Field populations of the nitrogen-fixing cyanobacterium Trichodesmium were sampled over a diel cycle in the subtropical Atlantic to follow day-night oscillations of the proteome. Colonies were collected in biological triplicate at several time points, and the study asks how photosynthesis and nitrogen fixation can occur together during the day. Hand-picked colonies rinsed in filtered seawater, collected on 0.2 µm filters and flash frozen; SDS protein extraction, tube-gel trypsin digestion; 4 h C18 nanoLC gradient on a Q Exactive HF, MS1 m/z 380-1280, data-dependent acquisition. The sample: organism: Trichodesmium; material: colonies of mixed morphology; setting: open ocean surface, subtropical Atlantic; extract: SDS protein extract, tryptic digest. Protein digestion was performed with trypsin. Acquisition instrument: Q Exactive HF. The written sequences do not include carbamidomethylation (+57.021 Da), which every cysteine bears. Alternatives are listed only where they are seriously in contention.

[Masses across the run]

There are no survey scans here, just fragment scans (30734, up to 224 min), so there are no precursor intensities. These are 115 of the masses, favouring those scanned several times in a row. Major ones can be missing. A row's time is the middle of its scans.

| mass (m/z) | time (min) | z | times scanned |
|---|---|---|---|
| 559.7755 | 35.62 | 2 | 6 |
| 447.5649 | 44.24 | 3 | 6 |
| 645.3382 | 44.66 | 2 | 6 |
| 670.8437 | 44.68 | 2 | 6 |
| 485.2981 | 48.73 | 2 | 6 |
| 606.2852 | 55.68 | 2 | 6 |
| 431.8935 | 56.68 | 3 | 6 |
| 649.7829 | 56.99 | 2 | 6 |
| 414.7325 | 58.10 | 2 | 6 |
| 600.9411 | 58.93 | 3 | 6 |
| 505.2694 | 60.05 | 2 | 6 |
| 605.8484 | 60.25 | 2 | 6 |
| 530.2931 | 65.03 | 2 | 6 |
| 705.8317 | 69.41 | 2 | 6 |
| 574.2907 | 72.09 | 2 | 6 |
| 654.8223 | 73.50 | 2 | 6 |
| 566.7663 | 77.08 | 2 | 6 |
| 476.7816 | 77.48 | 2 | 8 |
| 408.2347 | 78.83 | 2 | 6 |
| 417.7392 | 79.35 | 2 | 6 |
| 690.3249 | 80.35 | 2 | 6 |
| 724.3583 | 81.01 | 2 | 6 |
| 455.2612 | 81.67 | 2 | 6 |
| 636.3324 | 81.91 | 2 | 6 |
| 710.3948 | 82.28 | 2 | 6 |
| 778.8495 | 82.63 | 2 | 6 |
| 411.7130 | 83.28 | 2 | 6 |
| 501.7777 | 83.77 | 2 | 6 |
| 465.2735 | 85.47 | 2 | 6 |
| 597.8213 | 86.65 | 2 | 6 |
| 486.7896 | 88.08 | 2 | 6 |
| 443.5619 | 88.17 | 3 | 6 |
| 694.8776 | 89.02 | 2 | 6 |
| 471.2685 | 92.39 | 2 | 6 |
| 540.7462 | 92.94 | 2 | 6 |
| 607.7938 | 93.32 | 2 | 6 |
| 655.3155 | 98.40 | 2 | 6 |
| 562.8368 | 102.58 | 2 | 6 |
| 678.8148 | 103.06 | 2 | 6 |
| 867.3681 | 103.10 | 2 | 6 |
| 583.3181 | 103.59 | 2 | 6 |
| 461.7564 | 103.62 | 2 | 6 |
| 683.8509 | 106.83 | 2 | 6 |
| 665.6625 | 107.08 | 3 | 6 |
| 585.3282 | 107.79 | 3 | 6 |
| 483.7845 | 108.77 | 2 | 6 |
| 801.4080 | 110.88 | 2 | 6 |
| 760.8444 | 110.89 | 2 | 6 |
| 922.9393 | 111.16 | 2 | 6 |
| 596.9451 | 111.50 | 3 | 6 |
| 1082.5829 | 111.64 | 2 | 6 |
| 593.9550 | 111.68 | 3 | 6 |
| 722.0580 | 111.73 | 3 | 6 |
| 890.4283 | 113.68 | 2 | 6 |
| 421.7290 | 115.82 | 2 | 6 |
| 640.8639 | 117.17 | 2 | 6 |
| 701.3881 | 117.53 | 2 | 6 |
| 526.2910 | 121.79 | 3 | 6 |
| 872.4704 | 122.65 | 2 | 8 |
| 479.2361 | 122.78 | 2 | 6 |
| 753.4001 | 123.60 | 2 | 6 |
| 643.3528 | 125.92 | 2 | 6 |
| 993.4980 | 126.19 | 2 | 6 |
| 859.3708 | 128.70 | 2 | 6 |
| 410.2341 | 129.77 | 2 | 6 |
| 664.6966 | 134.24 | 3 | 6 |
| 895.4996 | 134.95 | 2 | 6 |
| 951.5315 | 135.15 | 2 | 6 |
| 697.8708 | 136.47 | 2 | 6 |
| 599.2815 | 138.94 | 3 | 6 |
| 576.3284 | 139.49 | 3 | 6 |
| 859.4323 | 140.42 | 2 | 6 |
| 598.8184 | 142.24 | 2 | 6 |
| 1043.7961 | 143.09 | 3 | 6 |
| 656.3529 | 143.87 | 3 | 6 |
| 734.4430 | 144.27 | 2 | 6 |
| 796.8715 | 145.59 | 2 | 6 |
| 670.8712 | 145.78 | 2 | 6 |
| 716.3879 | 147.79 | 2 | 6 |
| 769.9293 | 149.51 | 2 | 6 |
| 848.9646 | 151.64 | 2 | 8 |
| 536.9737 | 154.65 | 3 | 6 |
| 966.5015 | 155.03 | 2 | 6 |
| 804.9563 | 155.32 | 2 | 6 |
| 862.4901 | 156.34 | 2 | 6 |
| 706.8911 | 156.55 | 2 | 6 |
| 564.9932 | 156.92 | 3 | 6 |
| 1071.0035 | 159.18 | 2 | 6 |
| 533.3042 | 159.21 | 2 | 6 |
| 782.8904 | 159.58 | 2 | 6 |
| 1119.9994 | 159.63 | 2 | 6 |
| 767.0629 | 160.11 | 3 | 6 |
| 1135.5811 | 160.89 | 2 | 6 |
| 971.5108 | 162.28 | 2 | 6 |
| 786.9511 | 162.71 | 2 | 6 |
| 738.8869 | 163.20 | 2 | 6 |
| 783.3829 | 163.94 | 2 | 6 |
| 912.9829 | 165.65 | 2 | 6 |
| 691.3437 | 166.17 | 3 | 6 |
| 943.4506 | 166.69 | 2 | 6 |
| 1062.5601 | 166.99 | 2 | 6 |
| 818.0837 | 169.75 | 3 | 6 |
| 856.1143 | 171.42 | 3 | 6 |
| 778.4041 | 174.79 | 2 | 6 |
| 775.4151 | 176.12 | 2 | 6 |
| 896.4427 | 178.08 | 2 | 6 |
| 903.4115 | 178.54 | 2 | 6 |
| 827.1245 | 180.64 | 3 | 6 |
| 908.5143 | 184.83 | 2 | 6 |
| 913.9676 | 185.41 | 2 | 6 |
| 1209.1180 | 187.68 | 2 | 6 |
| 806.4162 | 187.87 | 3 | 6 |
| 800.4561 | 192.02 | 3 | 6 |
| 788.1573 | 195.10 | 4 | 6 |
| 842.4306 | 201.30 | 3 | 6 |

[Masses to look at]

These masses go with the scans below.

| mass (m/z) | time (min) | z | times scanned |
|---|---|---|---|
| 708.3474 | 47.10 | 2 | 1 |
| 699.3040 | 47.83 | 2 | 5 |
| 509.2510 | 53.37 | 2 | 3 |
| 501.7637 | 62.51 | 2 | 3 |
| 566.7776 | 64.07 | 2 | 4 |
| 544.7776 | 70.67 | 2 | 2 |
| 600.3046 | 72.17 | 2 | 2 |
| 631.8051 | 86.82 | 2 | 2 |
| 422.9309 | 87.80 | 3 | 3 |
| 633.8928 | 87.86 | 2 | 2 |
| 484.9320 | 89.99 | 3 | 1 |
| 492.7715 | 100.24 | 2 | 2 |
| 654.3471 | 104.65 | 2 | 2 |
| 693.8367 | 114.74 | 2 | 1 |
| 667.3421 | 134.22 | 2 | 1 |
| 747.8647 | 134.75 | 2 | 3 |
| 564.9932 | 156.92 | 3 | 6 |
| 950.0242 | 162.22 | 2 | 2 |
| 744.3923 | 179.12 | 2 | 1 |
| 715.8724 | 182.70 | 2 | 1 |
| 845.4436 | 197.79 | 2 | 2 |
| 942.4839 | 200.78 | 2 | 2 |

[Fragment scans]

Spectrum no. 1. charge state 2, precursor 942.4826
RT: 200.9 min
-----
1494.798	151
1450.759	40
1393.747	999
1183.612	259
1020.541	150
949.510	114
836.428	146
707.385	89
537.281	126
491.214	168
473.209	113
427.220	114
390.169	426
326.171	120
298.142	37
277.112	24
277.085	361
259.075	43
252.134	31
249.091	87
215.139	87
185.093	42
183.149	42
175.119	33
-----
Best match: M(+15.99)ELTPIYAIEAVGSFAR
Reliability: 99%
Peak labels: 175.119 -> y(1), 215.139 -> int. LT, 249.091 -> a(2), 259.075 -> b(2)-18, 277.085 -> b(2), 326.171 -> b(3)-64, 390.169 -> b(3), 427.220 -> b(4)-64, 473.209 -> b(4)-18, 491.214 -> b(4), 537.281 -> y(5), 707.385 -> y(7), 836.428 -> y(8), 949.510 -> y(9), 1020.541 -> y(10), 1183.612 -> y(11), 1393.747 -> y(13), 1494.798 -> y(14)

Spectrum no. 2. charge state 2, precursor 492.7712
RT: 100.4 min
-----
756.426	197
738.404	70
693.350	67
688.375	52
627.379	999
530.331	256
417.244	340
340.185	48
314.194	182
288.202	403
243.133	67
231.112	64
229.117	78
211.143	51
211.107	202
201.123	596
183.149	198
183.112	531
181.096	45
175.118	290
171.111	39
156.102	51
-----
Best match: EVEPLELR
Reliability: 99%
Peak labels: 175.118 -> y(1), 183.149 -> int. PL-28, 201.123 -> a(2), 211.107 -> b(2)-18, 211.143 -> int. PL, 229.117 -> b(2), 243.133 -> int. LE, 288.202 -> y(2), 314.194 -> y(5)^2, 340.185 -> int. EPL, 417.244 -> y(3), 530.331 -> y(4), 627.379 -> y(5), 738.404 -> y(6)-18, 756.426 -> y(6)

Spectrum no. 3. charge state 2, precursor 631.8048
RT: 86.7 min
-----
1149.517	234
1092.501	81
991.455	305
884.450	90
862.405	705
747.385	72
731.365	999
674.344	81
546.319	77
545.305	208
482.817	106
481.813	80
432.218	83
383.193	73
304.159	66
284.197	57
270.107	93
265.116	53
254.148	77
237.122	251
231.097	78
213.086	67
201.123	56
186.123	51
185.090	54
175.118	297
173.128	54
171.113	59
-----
Best match: LGTEMGELQER
Reliability: 99%
Peak labels: 171.113 -> b(2), 175.118 -> y(1), 213.086 -> int. TE-18, 231.097 -> int. TE, 254.148 -> b(3)-18, 304.159 -> y(2), 383.193 -> b(4)-18, 432.218 -> y(3), 545.305 -> y(4), 674.344 -> y(5), 731.365 -> y(6), 862.405 -> y(7), 991.455 -> y(8), 1092.501 -> y(9), 1149.517 -> y(10)

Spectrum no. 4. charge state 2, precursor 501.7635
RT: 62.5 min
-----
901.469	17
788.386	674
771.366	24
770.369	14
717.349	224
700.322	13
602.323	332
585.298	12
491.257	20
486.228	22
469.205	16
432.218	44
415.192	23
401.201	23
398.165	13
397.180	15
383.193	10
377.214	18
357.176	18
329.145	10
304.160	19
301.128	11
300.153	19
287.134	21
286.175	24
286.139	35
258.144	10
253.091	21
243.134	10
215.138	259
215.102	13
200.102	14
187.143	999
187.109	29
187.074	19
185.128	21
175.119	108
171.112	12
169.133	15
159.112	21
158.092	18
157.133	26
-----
Best match: TLADVAQER
Reliability: 99%
Peak labels: 157.133 -> int. LA-28, 158.092 -> y(1)-17, 171.112 -> int. VA, 175.119 -> y(1), 185.128 -> int. LA, 187.143 -> a(2), 200.102 -> int. AQ, 215.102 -> int. DV, 215.138 -> b(2), 286.139 -> int. ADV, 286.175 -> b(3), 287.134 -> y(2)-17, 300.153 -> int. LAD, 304.160 -> y(2), 329.145 -> int. AQE, 357.176 -> int. ADVA, 383.193 -> b(4)-18, 401.201 -> b(4), 415.192 -> y(3)-17, 432.218 -> y(3), 486.228 -> y(4)-17, 585.298 -> y(5)-17, 602.323 -> y(5), 700.322 -> y(6)-17, 717.349 -> y(6), 770.369 -> y(7)-18, 771.366 -> y(7)-17, 788.386 -> y(7), 901.469 -> y(8)

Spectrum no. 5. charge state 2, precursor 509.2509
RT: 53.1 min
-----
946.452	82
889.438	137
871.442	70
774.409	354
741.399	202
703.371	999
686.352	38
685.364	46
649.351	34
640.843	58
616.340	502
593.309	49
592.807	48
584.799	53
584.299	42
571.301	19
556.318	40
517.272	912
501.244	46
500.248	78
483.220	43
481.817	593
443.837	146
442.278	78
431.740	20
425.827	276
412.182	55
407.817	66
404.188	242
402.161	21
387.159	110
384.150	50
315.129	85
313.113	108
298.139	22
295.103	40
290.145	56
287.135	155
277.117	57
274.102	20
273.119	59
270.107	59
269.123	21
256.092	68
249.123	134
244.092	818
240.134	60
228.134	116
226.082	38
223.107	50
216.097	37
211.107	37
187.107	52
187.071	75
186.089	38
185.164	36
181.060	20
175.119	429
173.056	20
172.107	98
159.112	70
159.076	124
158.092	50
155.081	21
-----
Best match: AGDASVLNDR
Reliability: 99%
Peak labels: 158.092 -> y(1)-17, 159.076 -> int. AS, 159.112 -> int. SV-28, 173.056 -> int. GD, 175.119 -> y(1), 187.071 -> int. DA, 187.107 -> int. SV, 216.097 -> a(3), 226.082 -> b(3)-18, 228.134 -> int. LN, 244.092 -> b(3), 256.092 -> int. DAS-18, 273.119 -> y(2)-17, 274.102 -> int. DAS, 287.135 -> a(4), 290.145 -> y(2), 315.129 -> b(4), 384.150 -> b(5)-18, 387.159 -> y(3)-17, 402.161 -> b(5), 404.188 -> y(3), 483.220 -> b(6)-18, 500.248 -> prec-18^2, 517.272 -> y(4), 616.340 -> y(5), 685.364 -> y(6)-18, 703.371 -> y(6), 774.409 -> y(7), 889.438 -> y(8), 946.452 -> y(9)

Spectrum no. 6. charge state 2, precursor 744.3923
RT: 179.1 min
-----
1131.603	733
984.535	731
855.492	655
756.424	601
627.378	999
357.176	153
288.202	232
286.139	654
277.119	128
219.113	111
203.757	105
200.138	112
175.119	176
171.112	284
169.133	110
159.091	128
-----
Against scan 2, the neutral mass is about 503.24 Da heavier. The peaks in common include scan 2's y(1), y(2), y(5) and y(6).
Best match: GLDAFEVEPLELR
Reliability: 99%
Peak labels: 171.112 -> b(2), 175.119 -> y(1), 219.113 -> int. AF, 277.119 -> int. FE, 286.139 -> b(3), 288.202 -> y(2), 357.176 -> b(4), 627.378 -> y(5), 756.424 -> y(6), 855.492 -> y(7), 984.535 -> y(8), 1131.603 -> y(9)

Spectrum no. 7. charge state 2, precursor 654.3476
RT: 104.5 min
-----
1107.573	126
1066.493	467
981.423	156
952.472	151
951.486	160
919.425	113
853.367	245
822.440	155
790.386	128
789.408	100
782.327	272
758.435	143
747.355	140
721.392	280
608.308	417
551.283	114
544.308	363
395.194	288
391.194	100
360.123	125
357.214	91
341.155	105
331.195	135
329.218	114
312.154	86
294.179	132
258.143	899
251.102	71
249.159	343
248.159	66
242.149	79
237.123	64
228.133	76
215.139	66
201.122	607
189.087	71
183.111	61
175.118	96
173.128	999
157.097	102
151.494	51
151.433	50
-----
Best match: SLGVETLGGVM(+15.99)TK
Reliability: 99%
Peak labels: 157.097 -> int. GV, 173.128 -> a(2), 183.111 -> b(2)-18, 201.122 -> b(2), 215.139 -> int. TL, 228.133 -> int. LGG, 248.159 -> y(2), 258.143 -> b(3), 329.218 -> a(4), 357.214 -> b(4), 395.194 -> y(3), 544.308 -> y(6)-64, 551.283 -> y(5), 608.308 -> y(6), 721.392 -> y(7), 822.440 -> y(8), 951.486 -> y(9), 1107.573 -> y(11)

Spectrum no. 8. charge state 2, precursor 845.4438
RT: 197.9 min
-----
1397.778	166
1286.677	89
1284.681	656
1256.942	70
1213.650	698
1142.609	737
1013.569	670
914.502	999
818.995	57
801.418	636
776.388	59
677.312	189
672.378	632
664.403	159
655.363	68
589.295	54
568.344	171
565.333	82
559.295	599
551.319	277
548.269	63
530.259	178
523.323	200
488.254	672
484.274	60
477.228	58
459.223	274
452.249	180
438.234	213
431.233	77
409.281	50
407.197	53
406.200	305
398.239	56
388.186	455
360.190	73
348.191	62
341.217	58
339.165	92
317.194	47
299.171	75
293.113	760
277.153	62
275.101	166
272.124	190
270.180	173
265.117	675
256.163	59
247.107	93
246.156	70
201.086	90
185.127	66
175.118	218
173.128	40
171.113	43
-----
Best match: EYLAAEVLELAGNAAR
Reliability: 99%
Peak labels: 175.118 -> y(1), 185.127 -> int. LA, 201.086 -> int. AE, 246.156 -> y(2), 256.163 -> int. LAA, 265.117 -> a(2), 272.124 -> int. AAE, 275.101 -> b(2)-18, 277.153 -> int. YL, 293.113 -> b(2), 317.194 -> y(3), 348.191 -> int. YLA, 388.186 -> b(3)-18, 406.200 -> b(3), 431.233 -> y(4), 459.223 -> b(4)-18, 477.228 -> b(4), 488.254 -> y(5), 530.259 -> b(5)-18, 548.269 -> b(5), 559.295 -> y(6), 655.363 -> y(7)-17, 672.378 -> y(7), 677.312 -> b(6), 776.388 -> b(7), 801.418 -> y(8), 914.502 -> y(9), 1013.569 -> y(10), 1142.609 -> y(11), 1213.650 -> y(12), 1284.681 -> y(13), 1397.778 -> y(14)

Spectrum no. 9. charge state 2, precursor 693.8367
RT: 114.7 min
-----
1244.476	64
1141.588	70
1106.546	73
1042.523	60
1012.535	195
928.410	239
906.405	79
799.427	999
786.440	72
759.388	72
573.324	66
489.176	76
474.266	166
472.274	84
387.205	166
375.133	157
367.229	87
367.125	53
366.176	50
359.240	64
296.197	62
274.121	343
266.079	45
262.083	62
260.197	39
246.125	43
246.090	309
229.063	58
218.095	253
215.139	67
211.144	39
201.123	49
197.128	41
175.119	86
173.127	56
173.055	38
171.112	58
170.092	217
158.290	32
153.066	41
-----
Best match: NMENVPIDDAIR
Reliability: 99%
Peak labels: 175.119 -> y(1), 197.128 -> int. VP, 211.144 -> int. PI, 218.095 -> a(2), 229.063 -> b(2)-17, 246.090 -> b(2), 359.240 -> y(3), 375.133 -> b(3), 474.266 -> y(4), 489.176 -> b(4), 799.427 -> y(7), 1012.535 -> y(9), 1141.588 -> y(10)

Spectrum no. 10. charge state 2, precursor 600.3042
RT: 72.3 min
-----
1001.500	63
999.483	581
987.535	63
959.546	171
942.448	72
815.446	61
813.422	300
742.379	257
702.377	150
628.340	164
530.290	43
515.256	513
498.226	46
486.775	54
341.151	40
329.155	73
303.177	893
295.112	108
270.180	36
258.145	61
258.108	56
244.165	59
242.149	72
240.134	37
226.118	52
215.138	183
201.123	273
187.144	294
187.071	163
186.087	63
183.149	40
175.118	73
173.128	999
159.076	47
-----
Best match: SLGEANLPDQR
Reliability: 99%
Peak labels: 159.076 -> int. GE-28, 173.128 -> a(2), 175.118 -> y(1), 186.087 -> int. AN, 187.071 -> int. GE, 201.123 -> b(2), 240.134 -> b(3)-18, 258.108 -> int. GEA, 258.145 -> b(3), 303.177 -> y(2), 498.226 -> y(4)-17, 515.256 -> y(4), 628.340 -> y(5), 742.379 -> y(6), 813.422 -> y(7), 999.483 -> y(9)

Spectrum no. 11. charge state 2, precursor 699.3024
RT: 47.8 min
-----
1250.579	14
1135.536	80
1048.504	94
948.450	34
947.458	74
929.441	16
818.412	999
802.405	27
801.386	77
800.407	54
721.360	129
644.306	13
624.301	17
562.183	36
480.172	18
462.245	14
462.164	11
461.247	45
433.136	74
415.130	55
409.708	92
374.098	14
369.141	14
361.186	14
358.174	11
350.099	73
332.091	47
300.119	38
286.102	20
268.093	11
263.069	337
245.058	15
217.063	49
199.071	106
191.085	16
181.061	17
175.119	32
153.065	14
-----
Best match: M(+15.99)DSTEPPYSQAR
Reliability: 99%
Peak labels: 175.119 -> y(1), 199.071 -> b(2)-64, 245.058 -> b(2)-18, 263.069 -> b(2), 286.102 -> b(3)-64, 332.091 -> b(3)-18, 350.099 -> b(3), 358.174 -> int. PPY, 361.186 -> y(6)^2, 409.708 -> y(7)^2, 433.136 -> b(4)-18, 461.247 -> y(4), 562.183 -> b(5)-18, 624.301 -> y(5), 644.306 -> int. PPYSQA, 721.360 -> y(6), 800.407 -> y(7)-18, 801.386 -> y(7)-17, 818.412 -> y(7), 929.441 -> y(8)-18, 947.458 -> y(8), 1048.504 -> y(9), 1135.536 -> y(10)

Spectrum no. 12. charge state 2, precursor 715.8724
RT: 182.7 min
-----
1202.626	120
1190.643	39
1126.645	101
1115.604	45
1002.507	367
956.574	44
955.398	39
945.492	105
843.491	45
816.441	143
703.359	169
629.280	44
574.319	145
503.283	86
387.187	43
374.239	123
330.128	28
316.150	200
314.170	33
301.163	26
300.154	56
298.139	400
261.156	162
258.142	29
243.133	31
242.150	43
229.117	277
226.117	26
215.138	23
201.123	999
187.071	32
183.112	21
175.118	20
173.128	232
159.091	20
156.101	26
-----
Best match: DISLGEIEAELNK
Reliability: 99%
Peak labels: 187.071 -> int. GE, 201.123 -> a(2), 215.138 -> int. EI-28, 229.117 -> b(2), 243.133 -> int. EI, 258.142 -> int. SLG, 261.156 -> y(2), 298.139 -> b(3)-18, 300.154 -> int. LGE, 314.170 -> int. IEA, 316.150 -> b(3), 330.128 -> int. EAE, 374.239 -> y(3), 387.187 -> int. SLGE, 503.283 -> y(4), 574.319 -> y(5), 703.359 -> y(6), 816.441 -> y(7), 945.492 -> y(8), 1002.507 -> y(9), 1115.604 -> y(10), 1202.626 -> y(11)

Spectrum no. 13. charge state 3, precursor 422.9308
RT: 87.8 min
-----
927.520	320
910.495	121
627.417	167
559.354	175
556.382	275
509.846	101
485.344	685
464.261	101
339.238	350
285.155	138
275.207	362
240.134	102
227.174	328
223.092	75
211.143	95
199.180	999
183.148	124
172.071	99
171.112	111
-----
Best match: ILLGNEAAPLKK
Reliability: 99%
Peak labels: 171.112 -> int. LG, 172.071 -> int. GN, 183.148 -> int. PL-28, 199.180 -> a(2), 211.143 -> int. PL, 227.174 -> b(2), 240.134 -> int. AAP, 275.207 -> y(2), 285.155 -> int. LGN, 339.238 -> int. PLK, 464.261 -> y(9)^2, 485.344 -> y(4), 556.382 -> y(5), 627.417 -> y(6), 910.495 -> y(9)-17, 927.520 -> y(9)

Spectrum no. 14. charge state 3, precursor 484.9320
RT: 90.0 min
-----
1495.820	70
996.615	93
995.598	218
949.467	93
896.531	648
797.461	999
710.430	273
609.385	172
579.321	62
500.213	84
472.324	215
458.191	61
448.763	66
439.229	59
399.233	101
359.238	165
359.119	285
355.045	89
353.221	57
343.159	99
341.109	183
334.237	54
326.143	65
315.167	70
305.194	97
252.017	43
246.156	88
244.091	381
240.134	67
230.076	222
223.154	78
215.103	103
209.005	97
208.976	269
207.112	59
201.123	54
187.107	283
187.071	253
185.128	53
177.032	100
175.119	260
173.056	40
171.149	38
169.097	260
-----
Best match: VDGGEVVSTHIIAR
Reliability: 99%
Peak labels: 173.056 -> int. DG, 175.119 -> y(1), 185.128 -> int. IA, 187.071 -> int. GE, 187.107 -> a(2), 215.103 -> b(2), 230.076 -> int. DGG, 244.091 -> int. GGE, 246.156 -> y(2), 305.194 -> y(5)^2, 326.143 -> int. STH, 343.159 -> int. GGEV, 359.119 -> int. DGGE, 359.238 -> y(3), 399.233 -> y(7)^2, 439.229 -> int. STHI, 448.763 -> y(8)^2, 458.191 -> b(5), 472.324 -> y(4), 609.385 -> y(5), 710.430 -> y(6), 797.461 -> y(7), 896.531 -> y(8), 995.598 -> y(9)

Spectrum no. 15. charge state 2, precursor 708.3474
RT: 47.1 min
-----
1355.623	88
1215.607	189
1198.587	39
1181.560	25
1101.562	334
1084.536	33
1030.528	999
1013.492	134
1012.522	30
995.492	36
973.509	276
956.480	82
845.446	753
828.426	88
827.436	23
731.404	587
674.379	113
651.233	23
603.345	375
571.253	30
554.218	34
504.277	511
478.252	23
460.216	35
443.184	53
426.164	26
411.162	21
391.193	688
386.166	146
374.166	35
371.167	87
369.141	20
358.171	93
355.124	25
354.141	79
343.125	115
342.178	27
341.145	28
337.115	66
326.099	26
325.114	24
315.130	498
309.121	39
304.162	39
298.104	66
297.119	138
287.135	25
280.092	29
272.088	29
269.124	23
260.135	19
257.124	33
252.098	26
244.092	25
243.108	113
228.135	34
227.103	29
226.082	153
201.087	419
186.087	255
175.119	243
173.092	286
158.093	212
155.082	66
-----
Best match: AENAGQNGAVISER
Reliability: 99%
Peak labels: 158.093 -> y(1)-17, 173.092 -> a(2), 175.119 -> y(1), 186.087 -> int. NA, 201.087 -> b(2), 226.082 -> int. EN-18, 228.135 -> int. GAV, 243.108 -> int. QN, 244.092 -> int. EN, 257.124 -> int. AGQ, 287.135 -> a(3), 297.119 -> b(3)-18, 298.104 -> b(3)-17, 304.162 -> y(2), 315.130 -> b(3), 342.178 -> int. NGAV, 358.171 -> a(4), 369.141 -> b(4)-17, 371.167 -> int. NAGQ, 374.166 -> y(3)-17, 386.166 -> b(4), 391.193 -> y(3), 426.164 -> b(5)-17, 443.184 -> b(5), 478.252 -> y(9)-18^2, 504.277 -> y(4), 554.218 -> b(6)-17, 603.345 -> y(5), 674.379 -> y(6), 731.404 -> y(7), 827.436 -> y(8)-18, 828.426 -> y(8)-17, 845.446 -> y(8), 956.480 -> y(9)-17, 973.509 -> y(9), 1012.522 -> y(10)-18, 1013.492 -> y(10)-17, 1030.528 -> y(10), 1084.536 -> y(11)-17, 1101.562 -> y(11), 1198.587 -> y(12)-17, 1215.607 -> y(12)

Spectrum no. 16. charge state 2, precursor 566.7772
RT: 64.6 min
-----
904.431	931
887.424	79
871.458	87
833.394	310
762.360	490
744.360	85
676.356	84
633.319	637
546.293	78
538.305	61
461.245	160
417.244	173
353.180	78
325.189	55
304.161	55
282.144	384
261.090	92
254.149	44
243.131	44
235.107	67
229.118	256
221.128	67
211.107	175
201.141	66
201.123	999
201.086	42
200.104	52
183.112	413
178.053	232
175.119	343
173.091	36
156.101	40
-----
Best match: EVAAESELER
Reliability: 99%
Peak labels: 173.091 -> int. AE-28, 175.119 -> y(1), 201.086 -> int. AE, 201.123 -> a(2), 211.107 -> b(2)-18, 229.118 -> b(2), 243.131 -> int. EL, 282.144 -> b(3)-18, 304.161 -> y(2), 353.180 -> b(4)-18, 417.244 -> y(3), 633.319 -> y(5), 762.360 -> y(6), 833.394 -> y(7), 904.431 -> y(8)

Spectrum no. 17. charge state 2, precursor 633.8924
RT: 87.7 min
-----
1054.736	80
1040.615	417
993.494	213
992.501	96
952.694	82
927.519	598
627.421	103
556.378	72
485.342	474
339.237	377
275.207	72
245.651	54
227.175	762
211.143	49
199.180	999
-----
The same neutral mass as scan 13, in a different charge state and at about the same time. The peaks in common include scan 13's b(2), y(2), y(4), y(5), y(6) and y(9).
Best match: ILLGNEAAPLKK
Reliability: 99%
Peak labels: 199.180 -> a(2), 211.143 -> int. PL, 227.175 -> b(2), 275.207 -> y(2), 339.237 -> int. PLK, 485.342 -> y(4), 556.378 -> y(5), 627.421 -> y(6), 927.519 -> y(9), 1040.615 -> y(10)

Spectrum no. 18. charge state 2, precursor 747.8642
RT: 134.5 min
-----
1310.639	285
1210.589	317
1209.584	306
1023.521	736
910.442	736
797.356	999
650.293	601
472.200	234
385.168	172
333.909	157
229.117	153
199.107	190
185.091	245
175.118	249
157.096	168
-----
Best match: SPTGEIIFGGETMR
Reliability: 99%
Peak labels: 157.096 -> a(2), 175.118 -> y(1), 185.091 -> b(2), 199.107 -> int. PT, 385.168 -> int. PTGE, 472.200 -> b(5), 650.293 -> y(6), 797.356 -> y(7), 910.442 -> y(8), 1023.521 -> y(9), 1209.584 -> y(11), 1210.589 -> y(11) isotope, 1310.639 -> y(12)

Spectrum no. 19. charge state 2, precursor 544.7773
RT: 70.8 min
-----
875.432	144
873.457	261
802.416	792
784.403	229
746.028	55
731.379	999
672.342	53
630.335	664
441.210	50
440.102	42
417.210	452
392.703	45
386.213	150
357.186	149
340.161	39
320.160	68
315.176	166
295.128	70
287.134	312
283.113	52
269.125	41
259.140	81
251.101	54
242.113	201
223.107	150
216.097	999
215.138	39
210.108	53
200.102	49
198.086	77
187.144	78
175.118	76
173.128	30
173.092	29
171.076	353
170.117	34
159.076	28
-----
Best match: SGAAATGRPPGF
Reliability: 99%
Peak labels: 159.076 -> int. TG, 173.092 -> int. AT, 198.086 -> b(3)-18, 200.102 -> int. GAA, 216.097 -> b(3), 223.107 -> y(2), 259.140 -> a(4), 269.125 -> b(4)-18, 287.134 -> b(4), 315.176 -> int. TGR, 320.160 -> y(3), 340.161 -> b(5)-18, 357.186 -> y(7)-18^2, 386.213 -> int. ATGR, 392.703 -> y(8)-18^2, 417.210 -> y(4), 441.210 -> b(6)-18, 630.335 -> y(6), 672.342 -> b(8), 731.379 -> y(7), 784.403 -> y(8)-18, 802.416 -> y(8), 873.457 -> y(9)

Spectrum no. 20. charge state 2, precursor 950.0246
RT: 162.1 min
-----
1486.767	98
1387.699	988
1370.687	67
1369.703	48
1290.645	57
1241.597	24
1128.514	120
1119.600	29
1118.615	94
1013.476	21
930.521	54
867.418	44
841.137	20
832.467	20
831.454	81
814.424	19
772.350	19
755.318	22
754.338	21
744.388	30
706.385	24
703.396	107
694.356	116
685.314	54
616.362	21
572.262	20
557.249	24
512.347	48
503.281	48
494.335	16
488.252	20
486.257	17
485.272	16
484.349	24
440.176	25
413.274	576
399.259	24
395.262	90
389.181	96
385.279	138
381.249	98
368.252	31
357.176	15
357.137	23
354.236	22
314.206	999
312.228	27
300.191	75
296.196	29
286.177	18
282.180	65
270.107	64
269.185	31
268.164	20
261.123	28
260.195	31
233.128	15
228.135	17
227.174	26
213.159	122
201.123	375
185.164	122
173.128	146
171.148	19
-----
Best match: SILVVPGDSTVQSIQDLK
Reliability: 99%
Peak labels: 173.128 -> a(2), 185.164 -> int. LV-28, 201.123 -> b(2), 213.159 -> int. LV, 227.174 -> int. IL, 228.135 -> int. VQ, 260.195 -> y(2), 270.107 -> int. PGD, 296.196 -> b(3)-18, 312.228 -> int. LVV, 314.206 -> b(3), 357.137 -> int. PGDS, 357.176 -> int. IQD, 385.279 -> a(4), 395.262 -> b(4)-18, 413.274 -> b(4), 484.349 -> a(5), 485.272 -> y(4)-18, 486.257 -> y(4)-17, 494.335 -> b(5)-18, 503.281 -> y(4), 512.347 -> b(5), 616.362 -> y(5), 694.356 -> y(13)^2, 703.396 -> y(6), 814.424 -> y(7)-17, 831.454 -> y(7), 930.521 -> y(8), 1290.645 -> y(12), 1369.703 -> y(13)-18, 1370.687 -> y(13)-17, 1387.699 -> y(13), 1486.767 -> y(14)

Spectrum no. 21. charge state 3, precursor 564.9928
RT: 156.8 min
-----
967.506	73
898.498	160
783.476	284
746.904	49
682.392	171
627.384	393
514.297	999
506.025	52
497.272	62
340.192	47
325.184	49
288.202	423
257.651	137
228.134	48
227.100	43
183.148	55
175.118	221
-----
Best match: no peptide assigned

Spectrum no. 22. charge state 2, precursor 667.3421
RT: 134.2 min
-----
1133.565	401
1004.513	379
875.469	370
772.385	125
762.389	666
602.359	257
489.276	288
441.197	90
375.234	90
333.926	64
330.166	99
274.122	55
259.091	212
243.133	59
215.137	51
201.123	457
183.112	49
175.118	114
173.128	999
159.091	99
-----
Best match: SLEELCINSIR
Reliability: 99%
Peak labels: 173.128 -> a(2), 175.118 -> y(1), 183.112 -> b(2)-18, 201.123 -> b(2), 215.137 -> int. LE-28, 243.133 -> int. LE, 259.091 -> int. EE, 274.122 -> int. LC, 330.166 -> b(3), 375.234 -> y(3), 441.197 -> b(4)-18, 489.276 -> y(4), 602.359 -> y(5), 762.389 -> y(6), 875.469 -> y(7), 1004.513 -> y(8), 1133.565 -> y(9)

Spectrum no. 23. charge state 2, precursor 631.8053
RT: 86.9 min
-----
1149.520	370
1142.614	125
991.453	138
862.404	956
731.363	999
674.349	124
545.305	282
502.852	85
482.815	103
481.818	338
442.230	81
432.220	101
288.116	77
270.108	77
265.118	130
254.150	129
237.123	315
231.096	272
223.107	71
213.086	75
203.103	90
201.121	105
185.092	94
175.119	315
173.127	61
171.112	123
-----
Same precursor as scan 3 and at about the same time. Shared peaks include scan 3's y(1), y(3), y(4), y(5), y(6), y(7), y(8) and y(10).
Best match: LGTEMGELQER
Reliability: 99%
Peak labels: 171.112 -> b(2), 175.119 -> y(1), 203.103 -> int. TE-28, 213.086 -> int. TE-18, 231.096 -> int. TE, 254.150 -> b(3)-18, 270.108 -> int. GTE-18, 288.116 -> int. GTE, 432.220 -> y(3), 545.305 -> y(4), 674.349 -> y(5), 731.363 -> y(6), 862.404 -> y(7), 991.453 -> y(8), 1149.520 -> y(10)

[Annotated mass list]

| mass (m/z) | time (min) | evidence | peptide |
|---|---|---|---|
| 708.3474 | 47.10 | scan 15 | AENAGQNGAVISER |
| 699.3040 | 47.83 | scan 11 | M(+15.99)DSTEPPYSQAR |
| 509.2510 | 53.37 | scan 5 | AGDASVLNDR |
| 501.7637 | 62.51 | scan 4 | TLADVAQER |
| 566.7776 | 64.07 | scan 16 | EVAAESELER |
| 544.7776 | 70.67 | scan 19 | SGAAATGRPPGF |
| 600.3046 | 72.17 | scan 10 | SLGEANLPDQR |
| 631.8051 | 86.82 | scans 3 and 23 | LGTEMGELQER |
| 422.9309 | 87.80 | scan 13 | ILLGNEAAPLKK |
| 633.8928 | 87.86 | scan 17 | ILLGNEAAPLKK |
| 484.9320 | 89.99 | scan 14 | VDGGEVVSTHIIAR |
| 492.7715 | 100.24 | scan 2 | EVEPLELR |
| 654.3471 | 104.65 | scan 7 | SLGVETLGGVM(+15.99)TK |
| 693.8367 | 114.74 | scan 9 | NMENVPIDDAIR |
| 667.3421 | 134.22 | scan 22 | SLEELCINSIR |
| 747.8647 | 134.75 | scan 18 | SPTGEIIFGGETMR |
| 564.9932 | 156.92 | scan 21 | not assigned |
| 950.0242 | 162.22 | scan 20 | SILVVPGDSTVQSIQDLK |
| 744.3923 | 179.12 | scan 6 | GLDAFEVEPLELR |
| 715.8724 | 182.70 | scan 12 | DISLGEIEAELNK |
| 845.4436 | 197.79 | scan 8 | EYLAAEVLELAGNAAR |
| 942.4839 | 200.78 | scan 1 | M(+15.99)ELTPIYAIEAVGSFAR |